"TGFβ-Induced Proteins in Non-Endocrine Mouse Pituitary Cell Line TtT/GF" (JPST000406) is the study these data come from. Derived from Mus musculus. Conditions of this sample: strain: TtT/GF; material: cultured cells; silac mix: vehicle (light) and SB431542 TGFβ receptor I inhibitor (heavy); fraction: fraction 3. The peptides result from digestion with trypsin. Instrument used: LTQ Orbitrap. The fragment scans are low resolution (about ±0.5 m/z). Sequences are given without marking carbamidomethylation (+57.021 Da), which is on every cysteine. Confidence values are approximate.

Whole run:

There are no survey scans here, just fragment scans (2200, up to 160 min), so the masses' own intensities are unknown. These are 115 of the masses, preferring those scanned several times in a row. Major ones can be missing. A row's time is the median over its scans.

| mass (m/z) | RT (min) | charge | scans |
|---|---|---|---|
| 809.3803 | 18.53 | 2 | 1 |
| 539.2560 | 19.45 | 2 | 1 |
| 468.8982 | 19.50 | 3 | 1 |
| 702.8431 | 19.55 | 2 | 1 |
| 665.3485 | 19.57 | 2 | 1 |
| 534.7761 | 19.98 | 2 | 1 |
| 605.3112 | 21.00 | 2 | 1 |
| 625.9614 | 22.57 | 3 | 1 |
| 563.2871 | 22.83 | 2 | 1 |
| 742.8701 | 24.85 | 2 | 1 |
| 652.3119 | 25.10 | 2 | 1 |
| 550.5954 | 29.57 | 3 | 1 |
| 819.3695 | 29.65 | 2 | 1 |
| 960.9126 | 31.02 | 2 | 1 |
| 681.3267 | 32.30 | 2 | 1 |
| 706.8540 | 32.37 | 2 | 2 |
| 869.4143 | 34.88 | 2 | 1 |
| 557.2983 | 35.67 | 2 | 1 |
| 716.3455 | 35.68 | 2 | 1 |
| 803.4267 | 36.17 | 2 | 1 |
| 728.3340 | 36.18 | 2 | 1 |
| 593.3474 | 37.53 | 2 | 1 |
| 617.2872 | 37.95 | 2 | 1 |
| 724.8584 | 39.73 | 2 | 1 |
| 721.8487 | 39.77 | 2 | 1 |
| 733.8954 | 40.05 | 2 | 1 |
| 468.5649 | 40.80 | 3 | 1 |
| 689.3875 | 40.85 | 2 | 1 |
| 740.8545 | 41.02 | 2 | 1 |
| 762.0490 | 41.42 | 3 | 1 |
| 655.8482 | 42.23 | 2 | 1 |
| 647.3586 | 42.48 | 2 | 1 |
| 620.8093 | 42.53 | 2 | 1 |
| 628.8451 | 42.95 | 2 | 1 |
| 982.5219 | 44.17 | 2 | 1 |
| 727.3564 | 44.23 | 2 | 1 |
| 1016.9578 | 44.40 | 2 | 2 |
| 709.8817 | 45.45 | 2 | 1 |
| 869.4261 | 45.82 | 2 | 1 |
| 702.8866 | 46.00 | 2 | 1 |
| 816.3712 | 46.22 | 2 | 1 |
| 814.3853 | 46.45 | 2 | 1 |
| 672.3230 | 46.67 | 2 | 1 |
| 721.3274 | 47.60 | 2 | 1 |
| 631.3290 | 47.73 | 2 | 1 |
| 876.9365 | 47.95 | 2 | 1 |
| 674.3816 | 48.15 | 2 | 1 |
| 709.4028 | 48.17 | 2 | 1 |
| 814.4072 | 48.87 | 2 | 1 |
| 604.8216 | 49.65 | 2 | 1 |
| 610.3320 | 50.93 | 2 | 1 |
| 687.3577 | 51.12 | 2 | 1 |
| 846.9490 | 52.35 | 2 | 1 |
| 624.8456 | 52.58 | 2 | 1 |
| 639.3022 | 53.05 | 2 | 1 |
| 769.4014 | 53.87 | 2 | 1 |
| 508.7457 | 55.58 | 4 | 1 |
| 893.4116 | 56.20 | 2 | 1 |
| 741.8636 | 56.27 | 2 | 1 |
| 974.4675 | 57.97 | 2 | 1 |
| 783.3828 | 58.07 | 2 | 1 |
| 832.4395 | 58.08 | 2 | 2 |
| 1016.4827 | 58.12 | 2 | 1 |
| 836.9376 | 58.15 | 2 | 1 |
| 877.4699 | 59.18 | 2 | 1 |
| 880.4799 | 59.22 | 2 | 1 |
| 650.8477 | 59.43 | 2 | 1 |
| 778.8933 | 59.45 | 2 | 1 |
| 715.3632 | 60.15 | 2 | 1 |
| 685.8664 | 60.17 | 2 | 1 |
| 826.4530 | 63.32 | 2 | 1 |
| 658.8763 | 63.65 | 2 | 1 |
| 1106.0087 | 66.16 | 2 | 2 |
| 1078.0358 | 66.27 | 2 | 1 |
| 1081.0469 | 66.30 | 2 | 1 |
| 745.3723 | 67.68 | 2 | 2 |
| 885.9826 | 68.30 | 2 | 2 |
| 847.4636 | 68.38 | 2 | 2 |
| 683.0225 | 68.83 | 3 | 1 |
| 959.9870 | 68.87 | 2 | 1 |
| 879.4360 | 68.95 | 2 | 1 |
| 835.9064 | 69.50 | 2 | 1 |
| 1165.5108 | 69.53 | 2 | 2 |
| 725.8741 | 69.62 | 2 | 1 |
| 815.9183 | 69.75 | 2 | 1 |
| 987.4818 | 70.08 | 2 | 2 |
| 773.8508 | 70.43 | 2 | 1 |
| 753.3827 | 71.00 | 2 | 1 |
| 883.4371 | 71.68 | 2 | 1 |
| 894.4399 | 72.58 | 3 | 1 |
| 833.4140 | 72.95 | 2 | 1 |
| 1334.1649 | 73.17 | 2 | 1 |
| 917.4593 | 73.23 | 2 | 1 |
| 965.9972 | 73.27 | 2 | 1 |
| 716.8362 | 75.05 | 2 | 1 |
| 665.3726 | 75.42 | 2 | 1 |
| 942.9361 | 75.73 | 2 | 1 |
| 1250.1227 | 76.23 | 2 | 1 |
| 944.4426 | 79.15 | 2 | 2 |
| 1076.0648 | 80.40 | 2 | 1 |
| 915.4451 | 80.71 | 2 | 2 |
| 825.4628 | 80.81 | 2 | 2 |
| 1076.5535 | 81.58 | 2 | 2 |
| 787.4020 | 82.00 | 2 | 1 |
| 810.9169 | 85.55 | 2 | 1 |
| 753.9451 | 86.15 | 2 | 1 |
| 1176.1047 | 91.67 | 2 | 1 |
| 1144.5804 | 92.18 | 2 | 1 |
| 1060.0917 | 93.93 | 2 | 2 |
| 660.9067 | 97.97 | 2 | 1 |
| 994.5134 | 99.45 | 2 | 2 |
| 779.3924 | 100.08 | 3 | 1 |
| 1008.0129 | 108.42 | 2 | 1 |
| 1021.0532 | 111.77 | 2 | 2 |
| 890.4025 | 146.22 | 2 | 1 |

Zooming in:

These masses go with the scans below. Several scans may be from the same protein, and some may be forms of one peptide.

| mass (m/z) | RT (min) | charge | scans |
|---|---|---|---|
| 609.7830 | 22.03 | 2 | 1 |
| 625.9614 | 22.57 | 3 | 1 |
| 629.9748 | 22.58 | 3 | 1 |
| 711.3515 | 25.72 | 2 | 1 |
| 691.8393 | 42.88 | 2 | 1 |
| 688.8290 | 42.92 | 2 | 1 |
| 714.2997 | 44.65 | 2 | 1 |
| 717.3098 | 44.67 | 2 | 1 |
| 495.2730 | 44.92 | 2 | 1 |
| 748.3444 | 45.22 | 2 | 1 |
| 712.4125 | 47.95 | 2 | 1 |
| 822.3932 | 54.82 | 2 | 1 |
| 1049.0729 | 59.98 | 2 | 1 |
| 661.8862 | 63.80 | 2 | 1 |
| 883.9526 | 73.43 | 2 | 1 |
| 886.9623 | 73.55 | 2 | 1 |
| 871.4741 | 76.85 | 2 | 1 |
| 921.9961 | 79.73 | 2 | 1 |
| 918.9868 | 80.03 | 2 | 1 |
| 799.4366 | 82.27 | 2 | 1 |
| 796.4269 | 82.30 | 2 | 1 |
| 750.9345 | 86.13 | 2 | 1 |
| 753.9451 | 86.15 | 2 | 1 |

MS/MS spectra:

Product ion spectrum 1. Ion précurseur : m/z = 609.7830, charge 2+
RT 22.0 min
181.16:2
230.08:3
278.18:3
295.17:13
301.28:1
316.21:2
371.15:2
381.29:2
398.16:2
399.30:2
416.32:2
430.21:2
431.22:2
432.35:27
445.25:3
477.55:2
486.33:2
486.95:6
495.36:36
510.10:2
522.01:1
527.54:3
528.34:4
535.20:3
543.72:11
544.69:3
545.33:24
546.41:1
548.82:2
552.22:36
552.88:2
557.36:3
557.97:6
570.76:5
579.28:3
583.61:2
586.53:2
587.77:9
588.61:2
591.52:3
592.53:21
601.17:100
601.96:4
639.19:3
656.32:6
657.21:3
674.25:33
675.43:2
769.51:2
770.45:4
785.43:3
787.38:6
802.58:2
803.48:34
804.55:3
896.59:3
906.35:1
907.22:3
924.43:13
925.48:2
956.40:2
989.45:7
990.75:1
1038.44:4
Fragment matches:
181.16,y1 +R[Label:13C(6)]
295.17,y2 +N
432.35,y3 +H
545.33,y4 +L
803.48,y6 +EE
989.45,y7 +W
495.36,y7²⁺
552.22,y8²⁺ +N
230.08,b2 +DN
787.38,b6
924.43,b7 +H
1038.44,b8 +N
278.18,y2-NH3
528.34,y4-NH3
785.43,y6-H2O
398.16,b3-H2O
906.35,b7-H2O
543.72,y8-H2O²⁺ or y8-NH3²⁺
674.25,b5 or y5
601.17,p-H2O²⁺
546.41,y4 13C
804.55,y6 13C
925.48,b7 13C
Best hit: DNWEELHNR[Label:13C(6)] [secure]
From: Puromycin-sensitive aminopeptidase (Npepps, Q11011)

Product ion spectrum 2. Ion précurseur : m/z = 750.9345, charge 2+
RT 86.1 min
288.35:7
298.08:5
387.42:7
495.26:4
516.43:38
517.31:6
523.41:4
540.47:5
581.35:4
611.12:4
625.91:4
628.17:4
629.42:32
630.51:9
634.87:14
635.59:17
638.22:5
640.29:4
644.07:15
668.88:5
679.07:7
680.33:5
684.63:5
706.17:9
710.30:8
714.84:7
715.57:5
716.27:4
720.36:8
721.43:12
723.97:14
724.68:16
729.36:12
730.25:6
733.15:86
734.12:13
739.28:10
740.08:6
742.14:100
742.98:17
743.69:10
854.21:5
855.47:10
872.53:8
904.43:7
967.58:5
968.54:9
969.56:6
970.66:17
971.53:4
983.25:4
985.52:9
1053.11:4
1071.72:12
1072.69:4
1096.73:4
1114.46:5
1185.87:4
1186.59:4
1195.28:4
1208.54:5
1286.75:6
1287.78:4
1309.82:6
Fragment matches:
387.42,y3 +VLR
516.43,y4 +E
629.42,y5 +L
970.66,y8 +DLI
1071.72,y9 +T
1286.75,y11 +TN
644.07,y11²⁺
872.53,b8
985.52,b9 +L
1114.46,b10 +E
634.87,y11-H2O²⁺
967.58,b9-H2O
968.54,b9-NH3
1096.73,b10-H2O
1309.82,b12-NH3
855.47,b8-NH3 or y7
742.14,p-H2O²⁺
517.31,y4 13C
630.51,y5 13C
969.56,b9-NH3 13C
971.53,y8 13C
1072.69,y9 13C
1287.78,y11 13C
Best hit: LTTNTDLILEVLR [secure]
From: La-related protein 4 (Larp4, Q8BWW4)

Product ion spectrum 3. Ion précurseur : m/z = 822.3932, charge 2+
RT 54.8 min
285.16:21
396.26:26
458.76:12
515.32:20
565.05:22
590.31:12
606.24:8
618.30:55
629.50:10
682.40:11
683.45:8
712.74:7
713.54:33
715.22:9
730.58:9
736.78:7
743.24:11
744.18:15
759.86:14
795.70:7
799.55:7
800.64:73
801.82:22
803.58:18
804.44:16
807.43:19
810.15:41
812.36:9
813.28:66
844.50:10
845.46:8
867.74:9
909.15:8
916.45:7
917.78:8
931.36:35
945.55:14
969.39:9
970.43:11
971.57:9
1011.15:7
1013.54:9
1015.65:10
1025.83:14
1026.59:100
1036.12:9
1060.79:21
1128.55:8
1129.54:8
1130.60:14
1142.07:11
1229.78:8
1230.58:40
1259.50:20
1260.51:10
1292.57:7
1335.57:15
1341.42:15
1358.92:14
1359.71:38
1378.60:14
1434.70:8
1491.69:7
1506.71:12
Fragment matches:
713.54,y6
1026.59,y9 +PTD
1230.58,y11 +GF
1359.71,y12 +E
1506.71,y13 +F
285.16,b2 +HF
618.30,b5 +EGF
715.22,b6 +P
931.36,b8 +TD
1378.60,b12
1491.69,b13 +L
396.26,b3-H2O
970.43,b9-H2O
590.31,a5
813.28,p-H2O²⁺
Best hit: HFEGFPTDGNFELK[Label:13C(6)] [secure]
From: Prostaglandin reductase 1 (Ptgr1, Q91YR9)

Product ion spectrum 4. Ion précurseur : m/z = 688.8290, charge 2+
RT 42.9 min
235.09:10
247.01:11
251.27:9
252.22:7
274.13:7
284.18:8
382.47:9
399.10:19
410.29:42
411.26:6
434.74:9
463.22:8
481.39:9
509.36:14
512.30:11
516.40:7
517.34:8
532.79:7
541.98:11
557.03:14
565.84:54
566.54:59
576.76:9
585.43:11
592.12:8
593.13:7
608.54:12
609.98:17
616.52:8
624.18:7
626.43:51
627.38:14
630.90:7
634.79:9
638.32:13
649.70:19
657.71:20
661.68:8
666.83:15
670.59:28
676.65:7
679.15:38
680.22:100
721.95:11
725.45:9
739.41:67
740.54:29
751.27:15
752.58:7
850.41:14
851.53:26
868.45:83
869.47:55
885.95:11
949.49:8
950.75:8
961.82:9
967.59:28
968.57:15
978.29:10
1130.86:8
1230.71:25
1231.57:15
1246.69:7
Fragment matches:
284.18,y2 +HK
399.10,y3 +D
512.30,y4 +I
626.43,y5 +N
739.41,y6 +I
868.45,y7 +E
434.74,y7²⁺
967.59,y8 +V
1130.86,y9 +Y
565.84,y9²⁺
247.01,b2 +MD
410.29,b3 +Y
509.36,b4 +V
638.32,b5 +E
751.27,b6 +I
1230.71,b10
850.41,y7-H2O
851.53,y7-NH3
949.49,y8-H2O
680.22,p-H2O²⁺
411.26,b3 13C
627.38,y5 13C
740.54,y6 13C
869.47,y7 13C
968.57,y8 13C
1231.57,b10 13C
Best hit: MDYVEINIDHK [secure]
From: Vigilin (Hdlbp, Q8VDJ3)

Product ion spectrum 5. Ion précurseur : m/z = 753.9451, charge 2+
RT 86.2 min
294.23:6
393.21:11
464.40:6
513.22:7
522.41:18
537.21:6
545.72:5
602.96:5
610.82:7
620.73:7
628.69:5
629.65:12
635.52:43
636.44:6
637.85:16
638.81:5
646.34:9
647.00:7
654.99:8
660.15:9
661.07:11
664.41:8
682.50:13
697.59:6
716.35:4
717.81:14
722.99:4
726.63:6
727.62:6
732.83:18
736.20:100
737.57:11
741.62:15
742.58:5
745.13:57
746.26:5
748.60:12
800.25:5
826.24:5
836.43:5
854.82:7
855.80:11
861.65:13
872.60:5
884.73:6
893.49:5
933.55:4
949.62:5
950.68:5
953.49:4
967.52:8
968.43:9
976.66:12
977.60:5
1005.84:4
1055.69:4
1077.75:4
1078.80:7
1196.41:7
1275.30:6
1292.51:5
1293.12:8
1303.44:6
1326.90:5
Relative to scan 2, this peptide measures about 6.02 Da heavier. Shared peaks include that scan's b8. Moved by the same mass: scan 2's y3 to 393.21, y4 to 522.41, y5 to 635.52, y8 to 976.66, y9 to 1077.75.
Fragment matches:
294.23,y2 +LR[Label:13C(6)]
393.21,y3 +V
522.41,y4 +E
635.52,y5 +L
748.60,y6 +I
861.65,y7 +L
976.66,y8 +D
1077.75,y9 +T
647.00,y11²⁺ +TN
697.59,y12²⁺ +T
646.34,b6
872.60,b8 +LI
1326.90,b12
967.52,b9-H2O
745.13,p-H2O²⁺
636.44,y5 13C
977.60,y8 13C
Best hit: LTTNTDLILEVLR[Label:13C(6)] [secure]
From: La-related protein 4 (Larp4, Q8BWW4)

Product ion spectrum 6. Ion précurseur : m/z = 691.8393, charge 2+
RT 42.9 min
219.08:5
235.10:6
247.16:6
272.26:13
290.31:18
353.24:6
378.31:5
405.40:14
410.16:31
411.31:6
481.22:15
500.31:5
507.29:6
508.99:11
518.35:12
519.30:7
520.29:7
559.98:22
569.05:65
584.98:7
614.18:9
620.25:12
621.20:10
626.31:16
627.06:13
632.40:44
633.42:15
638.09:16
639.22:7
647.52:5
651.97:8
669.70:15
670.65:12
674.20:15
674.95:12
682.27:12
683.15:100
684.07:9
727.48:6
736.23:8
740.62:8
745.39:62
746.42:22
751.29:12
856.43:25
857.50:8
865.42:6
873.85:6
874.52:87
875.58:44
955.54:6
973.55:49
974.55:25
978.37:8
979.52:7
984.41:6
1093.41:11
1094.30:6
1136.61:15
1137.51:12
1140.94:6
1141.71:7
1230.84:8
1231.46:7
Relative to scan 4, the neutral mass is about 6.02 Da heavier. Recurring here: that scan's b2, b3 and b6. Moved by the same mass: scan 4's y2 to 290.31, y3 to 405.40, y4 to 518.35, y5 to 632.40, y6 to 745.39.
Fragment matches:
290.31,y2 +HK[Label:13C(6)]
405.40,y3 +D
518.35,y4 +I
632.40,y5 +N
745.39,y6 +I
874.52,y7 +E
973.55,y8 +V
1136.61,y9 +Y
569.05,y9²⁺
626.31,y10²⁺ +D
247.16,b2 +MD
410.16,b3 +Y
751.29,b6 +VEI
865.42,b7 +N
978.37,b8 +I
1093.41,b9 +D
272.26,y2-H2O
500.31,y4-H2O
727.48,y6-H2O
856.43,y7-H2O
955.54,y8-H2O
559.98,y9-H2O²⁺
620.25,b5-H2O
219.08,a2
481.22,a4
683.15,p-H2O²⁺
411.31,b3 13C
633.42,y5 13C
746.42,y6 13C
875.58,y7 13C
974.55,y8 13C
1094.30,b9 13C
1137.51,y9 13C
Best hit: MDYVEINIDHK[Label:13C(6)] [secure]
From: Vigilin (Hdlbp, Q8VDJ3)

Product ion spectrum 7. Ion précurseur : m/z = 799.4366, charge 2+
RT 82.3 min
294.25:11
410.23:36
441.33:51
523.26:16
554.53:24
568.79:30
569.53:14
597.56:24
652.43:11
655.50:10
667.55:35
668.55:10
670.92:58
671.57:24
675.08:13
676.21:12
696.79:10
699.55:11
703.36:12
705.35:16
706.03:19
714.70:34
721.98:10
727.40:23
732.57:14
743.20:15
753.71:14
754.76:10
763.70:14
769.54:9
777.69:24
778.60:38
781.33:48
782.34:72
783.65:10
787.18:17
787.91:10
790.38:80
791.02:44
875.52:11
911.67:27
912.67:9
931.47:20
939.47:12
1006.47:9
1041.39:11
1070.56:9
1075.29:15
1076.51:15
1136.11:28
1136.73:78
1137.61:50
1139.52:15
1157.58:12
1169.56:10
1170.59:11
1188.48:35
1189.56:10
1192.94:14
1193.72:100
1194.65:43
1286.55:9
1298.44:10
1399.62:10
Fragment matches:
294.25,y2 +LR[Label:13C(6)]
441.33,y3 +F
554.53,y4 +L
667.55,y5 +L
911.67,y7 +ED
1136.73,y9 +PQ
568.79,y9²⁺
1193.72,y10 +G
597.56,y10²⁺
670.92,y11²⁺ +F
714.70,y12²⁺ +S
743.20,y13²⁺ +G
931.47,b9
1157.58,b11 +LL
790.38,p-H2O²⁺
668.55,y5 13C
912.67,y7 13C
1137.61,y9 13C
1194.65,y10 13C
Best hit: IGSFGPQEDLLFLR[Label:13C(6)] [secure]
From: Acetyl-CoA carboxylase 1 (Acaca, Q5SWU9)

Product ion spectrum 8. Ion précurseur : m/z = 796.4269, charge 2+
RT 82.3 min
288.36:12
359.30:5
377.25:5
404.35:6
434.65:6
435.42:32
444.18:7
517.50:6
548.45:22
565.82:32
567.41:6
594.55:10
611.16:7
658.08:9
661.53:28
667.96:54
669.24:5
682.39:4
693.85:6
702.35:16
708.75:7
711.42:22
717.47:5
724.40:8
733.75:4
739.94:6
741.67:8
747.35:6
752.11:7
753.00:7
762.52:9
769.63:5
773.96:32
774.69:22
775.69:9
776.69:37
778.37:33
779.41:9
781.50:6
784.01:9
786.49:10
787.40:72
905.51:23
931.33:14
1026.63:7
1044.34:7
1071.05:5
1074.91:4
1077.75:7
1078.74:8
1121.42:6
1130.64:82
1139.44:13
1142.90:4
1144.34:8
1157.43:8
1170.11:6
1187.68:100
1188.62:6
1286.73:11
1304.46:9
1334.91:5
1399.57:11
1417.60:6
Relative to scan 7, the neutral mass is about 6.02 Da lighter. Shared peaks include scan 7's b9. Shifted by that mass: that scan's y2 to 288.36, y3 to 435.42, y4 to 548.45, y5 to 661.53, y7 to 905.51.
Fragment matches:
288.36,y2 +LR
435.42,y3 +F
548.45,y4 +L
661.53,y5 +L
776.69,y6 +D
905.51,y7 +E
517.50,y8²⁺ +Q
1130.64,y9 +P
565.82,y9²⁺
1187.68,y10 +G
594.55,y10²⁺
1334.91,y11 +F
667.96,y11²⁺
711.42,y12²⁺ +S
739.94,y13²⁺ +G
931.33,b9
444.18,b5-H2O
1026.63,b10-H2O
1286.73,b12-H2O
377.25,a4
787.40,p-H2O²⁺
1188.62,y10 13C
Best hit: IGSFGPQEDLLFLR [secure]
From: Acetyl-CoA carboxylase 1 (Acaca, Q5SWU9)

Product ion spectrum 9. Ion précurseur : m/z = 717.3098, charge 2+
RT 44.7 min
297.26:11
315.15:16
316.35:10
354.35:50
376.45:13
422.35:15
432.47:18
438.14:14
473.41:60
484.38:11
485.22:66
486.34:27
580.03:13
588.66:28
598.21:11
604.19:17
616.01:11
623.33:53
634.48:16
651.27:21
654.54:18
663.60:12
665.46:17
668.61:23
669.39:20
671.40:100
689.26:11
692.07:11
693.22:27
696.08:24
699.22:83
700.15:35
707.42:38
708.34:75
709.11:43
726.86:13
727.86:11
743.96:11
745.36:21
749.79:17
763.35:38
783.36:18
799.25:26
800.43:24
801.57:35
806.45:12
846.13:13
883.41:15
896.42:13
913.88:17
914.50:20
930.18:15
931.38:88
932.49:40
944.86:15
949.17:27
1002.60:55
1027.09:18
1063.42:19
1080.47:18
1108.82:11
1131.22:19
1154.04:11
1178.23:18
Fragment matches:
354.35,y3 +NSK[Label:13C(6)]
485.22,y4 +M
671.40,y5 +W
931.38,y7 +ME
1002.60,y8 +A
623.33,y10²⁺ +NE
432.47,b4
634.48,b6 +AM
763.35,b7 +E
1080.47,b9 +WM
783.36,y6-NH3
745.36,b7-H2O
1063.42,b9-NH3
708.34,p-H2O²⁺
932.49,y7 13C
Best hit: STNEAMEWMNSK[Label:13C(6)] [secure]
From: Heat shock 70 kDa protein 4 (Hspa4, Q61316)

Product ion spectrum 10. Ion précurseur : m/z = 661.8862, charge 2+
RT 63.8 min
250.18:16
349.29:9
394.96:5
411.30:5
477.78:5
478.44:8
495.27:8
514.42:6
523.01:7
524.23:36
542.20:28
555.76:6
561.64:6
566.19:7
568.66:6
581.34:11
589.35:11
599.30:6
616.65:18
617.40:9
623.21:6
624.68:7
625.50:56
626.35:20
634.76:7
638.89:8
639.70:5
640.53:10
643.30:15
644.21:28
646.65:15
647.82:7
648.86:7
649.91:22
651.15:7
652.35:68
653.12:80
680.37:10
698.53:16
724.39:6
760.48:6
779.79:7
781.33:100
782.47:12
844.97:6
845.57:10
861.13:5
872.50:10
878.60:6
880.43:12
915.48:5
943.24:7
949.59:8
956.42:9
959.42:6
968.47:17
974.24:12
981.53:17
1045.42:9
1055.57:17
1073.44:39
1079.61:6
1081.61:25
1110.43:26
Fragment matches:
250.18,y2 +PK[Label:13C(6)]
349.29,y3 +V
625.50,y5 +FE
724.39,y6 +V
781.33,y7 +G
880.43,y8 +V
981.53,y9 +T
1110.43,y10 +E
555.76,y10²⁺
542.20,b5
599.30,b6 +G
698.53,b7 +V
845.57,b8 +F
974.24,b9 +E
1073.44,b10 +V
524.23,b5-H2O
581.34,b6-H2O
680.37,b7-H2O
956.42,b9-H2O
1055.57,b10-H2O
653.12,p-H2O²⁺
626.35,y5 13C
782.47,y7 13C
Best hit: VLETVGVFEVPK[Label:13C(6)] [secure]
From: Polymerase delta-interacting protein 2 (Poldip2, Q91VA6)

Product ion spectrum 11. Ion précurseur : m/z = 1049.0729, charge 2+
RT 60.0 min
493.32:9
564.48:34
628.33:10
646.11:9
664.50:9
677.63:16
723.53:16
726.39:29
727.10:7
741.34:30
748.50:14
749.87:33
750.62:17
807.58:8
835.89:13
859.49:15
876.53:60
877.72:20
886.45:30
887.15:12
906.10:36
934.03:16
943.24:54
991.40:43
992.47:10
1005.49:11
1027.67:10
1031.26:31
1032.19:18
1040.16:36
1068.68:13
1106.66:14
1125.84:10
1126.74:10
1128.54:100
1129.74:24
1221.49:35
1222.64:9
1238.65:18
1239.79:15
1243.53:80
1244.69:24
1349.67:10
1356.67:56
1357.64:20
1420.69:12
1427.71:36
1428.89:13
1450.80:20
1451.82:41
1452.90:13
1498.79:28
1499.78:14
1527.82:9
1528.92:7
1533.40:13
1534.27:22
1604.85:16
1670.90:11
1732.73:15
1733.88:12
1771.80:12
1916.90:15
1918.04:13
Fragment matches:
493.32,y4
564.48,y5 +A
748.50,y7 +AL
876.53,y8 +Q
991.40,y9 +D
1128.54,y10 +H
1243.53,y11 +D
1356.67,y12 +L
1427.71,y13 +A
1498.79,y14 +A
749.87,y14²⁺
807.58,y15²⁺ +D
1670.90,y16 +G
835.89,y16²⁺
1771.80,y17 +T
886.45,y17²⁺
943.24,y18²⁺ +I
741.34,b8
1106.66,b11 +LDH
1221.49,b12 +D
1349.67,b13 +Q
1420.69,b14 +A
1604.85,b16 +LA
1732.73,b17 +Q
1916.90,b19 +AI
859.49,y8-NH3
723.53,b8-H2O
1040.16,p-H2O²⁺
877.72,y8 13C
992.47,y9 13C
1129.74,y10 13C
1222.64,b12 13C
1244.69,y11 13C
1357.64,y12 13C
1428.89,y13 13C
1499.78,y14 13C
1733.88,b17 13C
1918.04,b19 13C
Best hit: IVITGDAALDHDQALAQAIR[Label:13C(6)] [secure]
From: Band 4.1-like protein 2 (Epb41l2, O70318)

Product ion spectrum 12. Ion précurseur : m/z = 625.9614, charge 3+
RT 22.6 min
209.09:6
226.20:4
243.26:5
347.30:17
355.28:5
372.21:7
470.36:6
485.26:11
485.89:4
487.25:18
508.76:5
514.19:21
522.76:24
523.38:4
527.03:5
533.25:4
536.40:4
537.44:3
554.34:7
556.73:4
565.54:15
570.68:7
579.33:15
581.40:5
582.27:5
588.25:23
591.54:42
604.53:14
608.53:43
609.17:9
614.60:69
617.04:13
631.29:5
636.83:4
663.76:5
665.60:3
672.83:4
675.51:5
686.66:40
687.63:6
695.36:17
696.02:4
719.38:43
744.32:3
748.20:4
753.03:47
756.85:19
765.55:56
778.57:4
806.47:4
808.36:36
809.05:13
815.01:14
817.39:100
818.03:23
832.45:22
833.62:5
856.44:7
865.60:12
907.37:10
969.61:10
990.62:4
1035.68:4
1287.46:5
Fragment matches:
347.30,y3 +VTK
533.25,y5 +AD
604.53,y6 +A
719.38,y7 +D
832.45,y8 +L
969.61,y9 +H
485.26,y9²⁺
631.29,y11²⁺ +YE
695.36,y12²⁺ +Q
753.03,y13²⁺ +D
817.39,y14²⁺ +E
588.25,y15³⁺ +K
243.26,b2 +NK
372.21,b3 +E
487.25,b4 +D
907.37,b7 +QYE
522.76,b8²⁺ +H
579.33,b9²⁺ +L
636.83,b10²⁺ +D
765.55,b13²⁺ +AAD
815.01,b14²⁺ +V
865.60,b15²⁺ +T
808.36,y14-H2O²⁺
226.20,b2-NH3
355.28,b3-NH3
856.44,b15-H2O²⁺
514.19,b8-NH3²⁺ or b8-H2O²⁺
833.62,y8 13C
Best hit: NKEDQYEHLDAADVTK [secure]
From: Heat shock 70 kDa protein 4 (Hspa4, Q61316)

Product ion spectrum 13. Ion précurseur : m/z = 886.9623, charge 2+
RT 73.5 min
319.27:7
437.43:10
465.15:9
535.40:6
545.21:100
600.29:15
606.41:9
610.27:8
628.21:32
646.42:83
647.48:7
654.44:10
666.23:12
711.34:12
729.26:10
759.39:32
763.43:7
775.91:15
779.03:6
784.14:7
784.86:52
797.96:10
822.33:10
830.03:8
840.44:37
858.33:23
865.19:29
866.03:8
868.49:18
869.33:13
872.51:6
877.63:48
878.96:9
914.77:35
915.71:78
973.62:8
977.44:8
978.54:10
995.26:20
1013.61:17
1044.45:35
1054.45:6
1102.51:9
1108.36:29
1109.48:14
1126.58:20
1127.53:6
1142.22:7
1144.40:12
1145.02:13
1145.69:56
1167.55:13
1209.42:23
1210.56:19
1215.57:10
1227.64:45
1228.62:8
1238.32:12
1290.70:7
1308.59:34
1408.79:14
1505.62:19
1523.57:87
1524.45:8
Fragment matches:
535.40,y5
606.41,y6 +A
915.71,y9 +PVI
1044.45,y10 +E
1145.69,y11 +T
1308.59,y12 +Y
784.86,y14²⁺ +PY
465.15,b4
628.21,b5 +Y
729.26,b6 +T
858.33,b7 +E
1054.45,b9 +PV
1167.55,b10 +I
1238.32,b11 +A
1408.79,b13 +GL
1523.57,b14 +D
1290.70,y12-H2O
775.91,y14-H2O²⁺
610.27,b5-H2O
711.34,b6-H2O
840.44,b7-H2O
1505.62,b14-H2O
600.29,a5
877.63,p-H2O²⁺
1524.45,b14 13C
Best hit: FGPYYTEPVIAGLDPK[Label:13C(6)] [secure]
From: Proteasome subunit beta type-3 (Psmb3, Q9R1P1)

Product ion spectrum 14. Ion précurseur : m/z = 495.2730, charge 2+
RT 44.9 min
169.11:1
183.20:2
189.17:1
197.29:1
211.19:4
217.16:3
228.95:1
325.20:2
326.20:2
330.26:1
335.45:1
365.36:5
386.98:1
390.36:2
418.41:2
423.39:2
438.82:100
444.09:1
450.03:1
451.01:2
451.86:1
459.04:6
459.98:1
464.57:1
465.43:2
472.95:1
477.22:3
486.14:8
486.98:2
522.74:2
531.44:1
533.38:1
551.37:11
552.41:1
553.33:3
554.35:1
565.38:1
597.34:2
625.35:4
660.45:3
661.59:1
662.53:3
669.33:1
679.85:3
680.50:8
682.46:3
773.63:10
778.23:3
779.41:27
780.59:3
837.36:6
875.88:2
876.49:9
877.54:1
Fragment matches:
365.36,y3 +PDK[Label:13C(6)]
551.37,y4 +W
680.50,y5 +E
779.41,y6 +V
876.49,y7 +P
438.82,y7²⁺
211.19,b2 +LP
625.35,b5 +VEW
837.36,b7 +PD
662.53,y5-H2O
183.20,a2
597.34,a5
486.14,p-H2O²⁺
552.41,y4 13C
780.59,y6 13C
877.54,y7 13C
Best hit: LPVEWPDK[Label:13C(6)] [secure]
From: Prostaglandin reductase 1 (Ptgr1, Q91YR9)

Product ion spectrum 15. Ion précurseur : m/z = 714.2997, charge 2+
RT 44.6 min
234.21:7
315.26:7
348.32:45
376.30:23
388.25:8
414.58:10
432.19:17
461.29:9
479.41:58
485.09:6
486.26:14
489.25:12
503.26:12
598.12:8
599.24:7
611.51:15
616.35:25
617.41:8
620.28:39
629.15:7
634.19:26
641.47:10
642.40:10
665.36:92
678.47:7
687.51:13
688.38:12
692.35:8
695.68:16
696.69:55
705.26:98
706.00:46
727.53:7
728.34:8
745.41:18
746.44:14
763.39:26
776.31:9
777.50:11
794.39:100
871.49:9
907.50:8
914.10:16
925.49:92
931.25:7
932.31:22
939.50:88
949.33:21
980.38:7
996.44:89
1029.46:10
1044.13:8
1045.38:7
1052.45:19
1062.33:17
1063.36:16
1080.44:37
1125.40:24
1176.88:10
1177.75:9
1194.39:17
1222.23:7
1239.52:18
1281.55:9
Relative to scan 9, this peptide measures about 6.02 Da lighter. The peaks in common include scan 9's b4, b6, b7 and b9. Shifted by that mass: that scan's y3 to 348.32, y4 to 479.41, y5 to 665.36, y7 to 925.49, y8 to 996.44.
Fragment matches:
234.21,y2 +SK
348.32,y3 +N
479.41,y4 +M
665.36,y5 +W
794.39,y6 +E
925.49,y7 +M
996.44,y8 +A
1125.40,y9 +E
1239.52,y10 +N
620.28,y10²⁺
432.19,b4
503.26,b5 +A
634.19,b6 +M
763.39,b7 +E
949.33,b8 +W
1080.44,b9 +M
1194.39,b10 +N
1281.55,b11 +S
461.29,y4-H2O
776.31,y6-H2O
485.09,b5-H2O
486.26,b5-NH3
616.35,b6-H2O
745.41,b7-H2O
931.25,b8-H2O
932.31,b8-NH3
1062.33,b9-H2O
1052.45,a9
705.26,p-H2O²⁺
617.41,b6-H2O 13C
Best hit: STNEAMEWMNSK [secure]
From: Heat shock 70 kDa protein 4 (Hspa4, Q61316)

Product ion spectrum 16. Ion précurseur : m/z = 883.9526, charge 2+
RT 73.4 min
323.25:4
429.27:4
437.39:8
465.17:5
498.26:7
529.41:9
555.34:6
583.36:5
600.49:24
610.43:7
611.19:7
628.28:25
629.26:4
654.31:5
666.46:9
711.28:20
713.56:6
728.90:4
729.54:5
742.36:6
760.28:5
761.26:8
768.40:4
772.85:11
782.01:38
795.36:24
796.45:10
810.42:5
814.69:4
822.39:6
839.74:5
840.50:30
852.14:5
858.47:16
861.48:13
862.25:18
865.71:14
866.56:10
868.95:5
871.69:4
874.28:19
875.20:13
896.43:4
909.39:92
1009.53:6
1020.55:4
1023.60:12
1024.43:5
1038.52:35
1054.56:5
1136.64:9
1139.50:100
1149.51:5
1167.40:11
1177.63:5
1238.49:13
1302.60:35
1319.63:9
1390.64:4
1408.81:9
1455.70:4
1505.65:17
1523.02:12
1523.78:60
Compared with scan 13, the neutral mass is about 6.02 Da lighter. Shared peaks include scan 13's b4, b5, b7, b9, b10, b11, b13 and b14. Shifted by that mass: scan 13's y5 to 529.41, y6 to 600.49, y9 to 909.39, y10 to 1038.52, y11 to 1139.50.
Fragment matches:
529.41,y5
600.49,y6 +A
713.56,y7 +I
909.39,y9 +PV
1038.52,y10 +E
1139.50,y11 +T
1302.60,y12 +Y
782.01,y14²⁺ +PY
810.42,y15²⁺ +G
465.17,b4
628.28,b5 +Y
858.47,b7 +TE
1054.56,b9 +PV
1167.40,b10 +I
1238.49,b11 +A
1408.81,b13 +GL
1523.78,b14 +D
583.36,y6-NH3
795.36,y8-NH3
1020.55,y10-H2O
772.85,y14-H2O²⁺
711.28,b6-H2O
1149.51,b10-H2O
1390.64,b13-H2O
1505.65,b14-H2O
629.26,b5 13C
796.45,y8-NH3 13C
Best hit: FGPYYTEPVIAGLDPK [secure]
From: Proteasome subunit beta type-3 (Psmb3, Q9R1P1)

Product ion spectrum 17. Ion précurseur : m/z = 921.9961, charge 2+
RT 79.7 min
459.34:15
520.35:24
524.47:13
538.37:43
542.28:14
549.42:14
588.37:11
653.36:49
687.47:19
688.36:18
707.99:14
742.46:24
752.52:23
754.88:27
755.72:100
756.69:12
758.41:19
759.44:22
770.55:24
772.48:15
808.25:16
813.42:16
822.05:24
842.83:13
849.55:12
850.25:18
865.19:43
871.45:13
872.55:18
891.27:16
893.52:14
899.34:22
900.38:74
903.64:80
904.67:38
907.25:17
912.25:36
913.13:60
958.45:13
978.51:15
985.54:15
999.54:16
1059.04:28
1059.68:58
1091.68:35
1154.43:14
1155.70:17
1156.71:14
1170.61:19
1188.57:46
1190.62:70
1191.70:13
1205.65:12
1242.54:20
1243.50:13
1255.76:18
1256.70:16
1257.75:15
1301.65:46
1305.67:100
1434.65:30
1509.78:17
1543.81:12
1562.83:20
Fragment matches:
538.37,y4
653.36,y5 +D
752.52,y6 +V
865.19,y7 +L
1059.68,y9 +HG
1188.57,y10 +E
1301.65,y11 +I
707.99,y12²⁺ +I
1543.81,y13 +E
772.48,y13²⁺
822.05,y14²⁺ +V
542.28,b5
978.51,b9
1091.68,b10 +L
1190.62,b11 +V
1305.67,b12 +D
1434.65,b13 +E
1562.83,b14 +Q
520.35,y4-H2O
1170.61,y10-H2O
913.13,p-H2O²⁺
1191.70,b11 13C
Best hit: SLVEIIEHGLVDEQQK[Label:13C(6)] [secure]
From: Splicing factor 3B subunit 1 (Sf3b1, Q99NB9)

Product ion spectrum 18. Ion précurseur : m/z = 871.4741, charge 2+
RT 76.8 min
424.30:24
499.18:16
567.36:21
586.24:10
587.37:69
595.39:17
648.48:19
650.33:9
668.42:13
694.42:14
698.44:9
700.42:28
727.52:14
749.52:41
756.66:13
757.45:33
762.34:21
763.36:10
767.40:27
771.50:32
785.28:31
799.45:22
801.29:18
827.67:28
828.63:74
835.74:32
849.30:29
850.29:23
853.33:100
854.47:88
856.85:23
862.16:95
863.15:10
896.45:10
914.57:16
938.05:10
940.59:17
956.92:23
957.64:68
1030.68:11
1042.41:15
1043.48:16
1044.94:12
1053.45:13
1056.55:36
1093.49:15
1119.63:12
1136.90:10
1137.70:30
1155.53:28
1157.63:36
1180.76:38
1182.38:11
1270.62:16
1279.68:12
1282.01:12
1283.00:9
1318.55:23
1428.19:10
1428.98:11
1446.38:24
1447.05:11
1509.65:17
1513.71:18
Fragment matches:
424.30,y3 +QDR[Label:13C(6)]
587.37,y4 +Y
700.42,y5 +I
828.63,y6 +Q
957.64,y7 +E
1056.55,y8 +V
1157.63,y9 +T
1270.62,y10 +L
771.50,y13²⁺ +LGT
785.28,b8
914.57,b9 +E
1155.53,b11 +QI
567.36,b6-H2O
668.42,b7-H2O
767.40,b8-H2O
896.45,b9-H2O
1137.70,b11-H2O
1428.98,y12 or b13-H2O
862.16,p-H2O²⁺
Best hit: SILGTLTVEQIYQDR[Label:13C(6)] [secure]
From: Flotillin-2 (Flot2, Q60634)

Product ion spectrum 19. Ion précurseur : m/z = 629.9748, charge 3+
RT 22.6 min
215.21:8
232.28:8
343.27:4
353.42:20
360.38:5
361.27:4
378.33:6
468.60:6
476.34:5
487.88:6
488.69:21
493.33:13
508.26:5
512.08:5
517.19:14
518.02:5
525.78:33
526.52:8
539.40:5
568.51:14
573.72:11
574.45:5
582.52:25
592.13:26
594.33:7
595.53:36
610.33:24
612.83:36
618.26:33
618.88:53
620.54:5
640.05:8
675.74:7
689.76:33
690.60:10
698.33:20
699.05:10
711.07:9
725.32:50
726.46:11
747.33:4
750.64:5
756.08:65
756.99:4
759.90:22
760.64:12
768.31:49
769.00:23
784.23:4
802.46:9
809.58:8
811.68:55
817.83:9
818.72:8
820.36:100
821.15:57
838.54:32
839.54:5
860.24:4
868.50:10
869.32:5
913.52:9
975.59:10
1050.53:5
Fragment matches:
353.42,y3 +VTK[Label:13C(6)]
539.40,y5 +AD
610.33,y6 +A
725.32,y7 +D
838.54,y8 +L
975.59,y9 +H
488.69,y9²⁺
698.33,y12²⁺ +QYE
756.08,y13²⁺ +D
820.36,y14²⁺ +E
378.33,b3 +NK[Label:13C(6)]E
493.33,b4 +D
784.23,b6 +QY
913.52,b7 +E
1050.53,b8 +H
525.78,b8²⁺
582.52,b9²⁺ +L
640.05,b10²⁺ +D
711.07,b12²⁺ +AA
768.31,b13²⁺ +D
817.83,b14²⁺ +V
868.50,b15²⁺ +T
232.28,b2-NH3
360.38,b3-H2O
476.34,b4-NH3
726.46,y7 13C
839.54,y8 13C
Best hit: NK[Label:13C(6)]EDQYEHLDAADVTK[Label:13C(6)] [secure]
From: Heat shock 70 kDa protein 4 (Hspa4, Q61316)

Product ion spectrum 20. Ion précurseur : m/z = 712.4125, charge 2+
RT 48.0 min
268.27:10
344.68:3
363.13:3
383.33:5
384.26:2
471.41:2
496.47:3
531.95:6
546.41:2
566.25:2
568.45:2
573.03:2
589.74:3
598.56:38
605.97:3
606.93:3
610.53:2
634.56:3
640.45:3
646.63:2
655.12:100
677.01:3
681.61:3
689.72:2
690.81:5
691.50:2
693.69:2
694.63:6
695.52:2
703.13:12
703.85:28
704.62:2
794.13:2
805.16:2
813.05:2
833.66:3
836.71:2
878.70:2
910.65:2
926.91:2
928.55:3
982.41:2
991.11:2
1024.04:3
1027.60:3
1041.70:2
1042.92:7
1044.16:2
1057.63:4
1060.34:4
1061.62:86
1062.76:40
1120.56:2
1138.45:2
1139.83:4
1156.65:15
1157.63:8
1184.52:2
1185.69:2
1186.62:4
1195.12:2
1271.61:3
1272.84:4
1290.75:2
Fragment matches:
268.27,y2 +DK[Label:13C(6)]
383.33,y3 +D
496.47,y4 +I
1061.62,y9
598.56,y10²⁺ +K[Label:13C(6)]
655.12,y11²⁺ +L
363.13,b3 +DLK[Label:13C(6)]
928.55,b8
1041.70,b9 +I
1156.65,b10 +D
1271.61,b11 +D
1290.75,y11-H2O
910.65,b8-H2O
1139.83,b10-NH3
703.13,p-H2O²⁺
1062.76,y9 13C
1157.63,b10 13C
Best hit: DLK[Label:13C(6)]PQNLLIDDK[Label:13C(6)] [secure]
From: Cyclin-dependent kinase 1 (Cdk1, P11440)

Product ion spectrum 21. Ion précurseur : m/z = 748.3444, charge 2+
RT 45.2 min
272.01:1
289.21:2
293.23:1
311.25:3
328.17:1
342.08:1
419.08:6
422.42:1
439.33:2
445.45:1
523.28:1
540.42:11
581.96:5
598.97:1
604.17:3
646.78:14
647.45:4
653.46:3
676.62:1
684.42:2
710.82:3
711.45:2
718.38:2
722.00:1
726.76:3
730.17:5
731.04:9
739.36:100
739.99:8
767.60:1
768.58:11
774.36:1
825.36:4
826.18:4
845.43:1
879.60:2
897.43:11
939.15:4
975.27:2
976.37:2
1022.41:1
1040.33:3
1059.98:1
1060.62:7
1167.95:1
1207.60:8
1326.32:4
Fragment matches:
311.25,y3 +GTK[Label:13C(6)]
439.33,y4 +Q
540.42,y5 +T
653.46,y6 +I
768.58,y7 +D
897.43,y8 +E
1060.62,y9 +Y
1207.60,y10 +F
419.08,b3-NH3
825.36,b6-H2O
826.18,b6-NH3
1040.33,b8-NH3
739.36,p-H2O²⁺
Best hit: QCFYEDITQGTK[Label:13C(6)] [secure]
From: Transmembrane emp24 domain-containing protein 7 (Tmed7, D3YZZ5)

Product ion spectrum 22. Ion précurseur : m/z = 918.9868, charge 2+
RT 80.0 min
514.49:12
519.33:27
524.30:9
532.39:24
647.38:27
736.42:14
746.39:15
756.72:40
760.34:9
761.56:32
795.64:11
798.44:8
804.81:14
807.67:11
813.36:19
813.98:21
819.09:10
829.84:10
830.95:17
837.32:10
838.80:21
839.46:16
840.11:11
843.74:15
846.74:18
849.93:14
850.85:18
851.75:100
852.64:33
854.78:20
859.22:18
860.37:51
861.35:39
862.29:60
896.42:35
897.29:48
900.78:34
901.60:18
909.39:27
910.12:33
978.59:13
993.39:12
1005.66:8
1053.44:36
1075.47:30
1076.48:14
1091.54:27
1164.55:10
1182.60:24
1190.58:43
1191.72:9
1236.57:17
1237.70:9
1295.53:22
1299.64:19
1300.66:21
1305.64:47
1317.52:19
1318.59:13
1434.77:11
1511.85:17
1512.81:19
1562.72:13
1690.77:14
Compared with scan 17, the neutral mass is about 6.02 Da lighter. The peaks in common include scan 17's b9, b10, b11, b12, b13 and b14. Moved by the same mass: scan 17's y4 to 532.39, y5 to 647.38, y6 to 746.39, y7 to 859.22, y9 to 1053.44.
Fragment matches:
532.39,y4
647.38,y5 +D
746.39,y6 +V
859.22,y7 +L
1053.44,y9 +HG
1182.60,y10 +E
1295.53,y11 +I
819.09,y14²⁺ +VEI
978.59,b9
1091.54,b10 +L
1190.58,b11 +V
1305.64,b12 +D
1434.77,b13 +E
1562.72,b14 +Q
1690.77,b15 +Q
1164.55,y10-H2O
524.30,b5-H2O
910.12,p-H2O²⁺
1191.72,b11 13C
Best hit: SLVEIIEHGLVDEQQK [secure]
From: Splicing factor 3B subunit 1 (Sf3b1, Q99NB9)

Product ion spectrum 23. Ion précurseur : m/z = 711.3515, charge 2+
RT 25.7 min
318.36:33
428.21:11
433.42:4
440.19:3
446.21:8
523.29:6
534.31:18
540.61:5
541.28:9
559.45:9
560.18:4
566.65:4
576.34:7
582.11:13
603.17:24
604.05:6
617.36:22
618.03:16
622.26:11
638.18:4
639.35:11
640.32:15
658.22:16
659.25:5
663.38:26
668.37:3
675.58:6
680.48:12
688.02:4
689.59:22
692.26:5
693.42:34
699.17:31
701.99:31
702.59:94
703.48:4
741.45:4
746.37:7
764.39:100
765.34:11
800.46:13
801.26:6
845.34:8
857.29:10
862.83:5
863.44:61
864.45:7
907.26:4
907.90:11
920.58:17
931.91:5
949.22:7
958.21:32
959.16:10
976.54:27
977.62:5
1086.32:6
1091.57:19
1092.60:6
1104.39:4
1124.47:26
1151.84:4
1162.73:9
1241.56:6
Fragment matches:
318.36,y2 +HR[Label:13C(6)]
534.31,y4 +TD
663.38,y5 +E
764.39,y6 +T
863.44,y7 +V
976.54,y8 +L
1091.57,y9 +D
1162.73,y10 +A
582.11,y10²⁺
617.36,y11²⁺ +A
446.21,b5
1104.39,b11
1241.56,b12 +H
746.37,y6-H2O
428.21,b5-H2O
541.28,b6-H2O
640.32,b7-H2O
741.45,b8-H2O
702.59,p-H2O²⁺
765.34,y6 13C
864.45,y7 13C
977.62,y8 13C
1092.60,y9 13C
Best hit: TSAADLVTETDHR[Label:13C(6)] [secure]
From: Inositol monophosphatase 2 (Impa2, Q91UZ5)

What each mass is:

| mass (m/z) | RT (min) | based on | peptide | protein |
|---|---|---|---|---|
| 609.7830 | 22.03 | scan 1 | DNWEELHNR[Label:13C(6)] | Npepps |
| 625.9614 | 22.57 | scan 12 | NKEDQYEHLDAADVTK | Hspa4 |
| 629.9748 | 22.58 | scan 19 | NK[Label:13C(6)]EDQYEHLDAADVTK[Label:13C(6)] | Hspa4 |
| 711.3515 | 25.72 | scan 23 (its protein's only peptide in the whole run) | TSAADLVTETDHR[Label:13C(6)] | Impa2 (rests on one peptide) |
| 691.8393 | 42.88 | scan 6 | MDYVEINIDHK[Label:13C(6)] | Hdlbp |
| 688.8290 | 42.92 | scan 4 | MDYVEINIDHK | Hdlbp |
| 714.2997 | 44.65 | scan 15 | STNEAMEWMNSK | Hspa4 |
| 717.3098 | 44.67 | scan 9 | STNEAMEWMNSK[Label:13C(6)] | Hspa4 |
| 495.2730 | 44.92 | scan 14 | LPVEWPDK[Label:13C(6)] | Ptgr1 |
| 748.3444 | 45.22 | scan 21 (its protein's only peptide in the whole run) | QCFYEDITQGTK[Label:13C(6)] | Tmed7 (rests on one peptide) |
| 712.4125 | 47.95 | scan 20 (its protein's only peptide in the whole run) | DLK[Label:13C(6)]PQNLLIDDK[Label:13C(6)] | Cdk1 (rests on one peptide) |
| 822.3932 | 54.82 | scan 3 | HFEGFPTDGNFELK[Label:13C(6)] | Ptgr1 |
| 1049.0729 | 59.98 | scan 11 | IVITGDAALDHDQALAQAIR[Label:13C(6)] | Epb41l2 |
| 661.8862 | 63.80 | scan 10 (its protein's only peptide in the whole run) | VLETVGVFEVPK[Label:13C(6)] | Poldip2 (rests on one peptide) |
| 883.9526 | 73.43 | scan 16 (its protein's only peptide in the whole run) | FGPYYTEPVIAGLDPK | Psmb3 (rests on one peptide) |
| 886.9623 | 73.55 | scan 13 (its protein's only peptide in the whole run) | FGPYYTEPVIAGLDPK[Label:13C(6)] | Psmb3 (rests on one peptide) |
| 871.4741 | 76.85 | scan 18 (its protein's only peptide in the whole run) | SILGTLTVEQIYQDR[Label:13C(6)] | Flot2 (rests on one peptide) |
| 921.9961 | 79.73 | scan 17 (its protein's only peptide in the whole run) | SLVEIIEHGLVDEQQK[Label:13C(6)] | Sf3b1 (rests on one peptide) |
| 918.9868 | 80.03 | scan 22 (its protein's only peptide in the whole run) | SLVEIIEHGLVDEQQK | Sf3b1 (rests on one peptide) |
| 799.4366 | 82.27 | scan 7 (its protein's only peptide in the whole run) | IGSFGPQEDLLFLR[Label:13C(6)] | Acaca (rests on one peptide) |
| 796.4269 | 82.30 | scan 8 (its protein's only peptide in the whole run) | IGSFGPQEDLLFLR | Acaca (rests on one peptide) |
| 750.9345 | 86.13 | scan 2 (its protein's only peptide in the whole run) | LTTNTDLILEVLR | Larp4 (rests on one peptide) |
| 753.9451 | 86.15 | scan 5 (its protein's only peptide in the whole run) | LTTNTDLILEVLR[Label:13C(6)] | Larp4 (rests on one peptide) |

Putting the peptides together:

- Scans 3 and 14: 2 peptides of Prostaglandin reductase 1 (Ptgr1, Q91YR9). These scans cover residues 12-25 and 105-112 of its 329 residues.
- Scans 9, 12, 15 and 19: 2 peptides of Heat shock 70 kDa protein 4 (Hspa4, Q61316). These scans cover residues 719-734 and 738-749 of its 841 residues.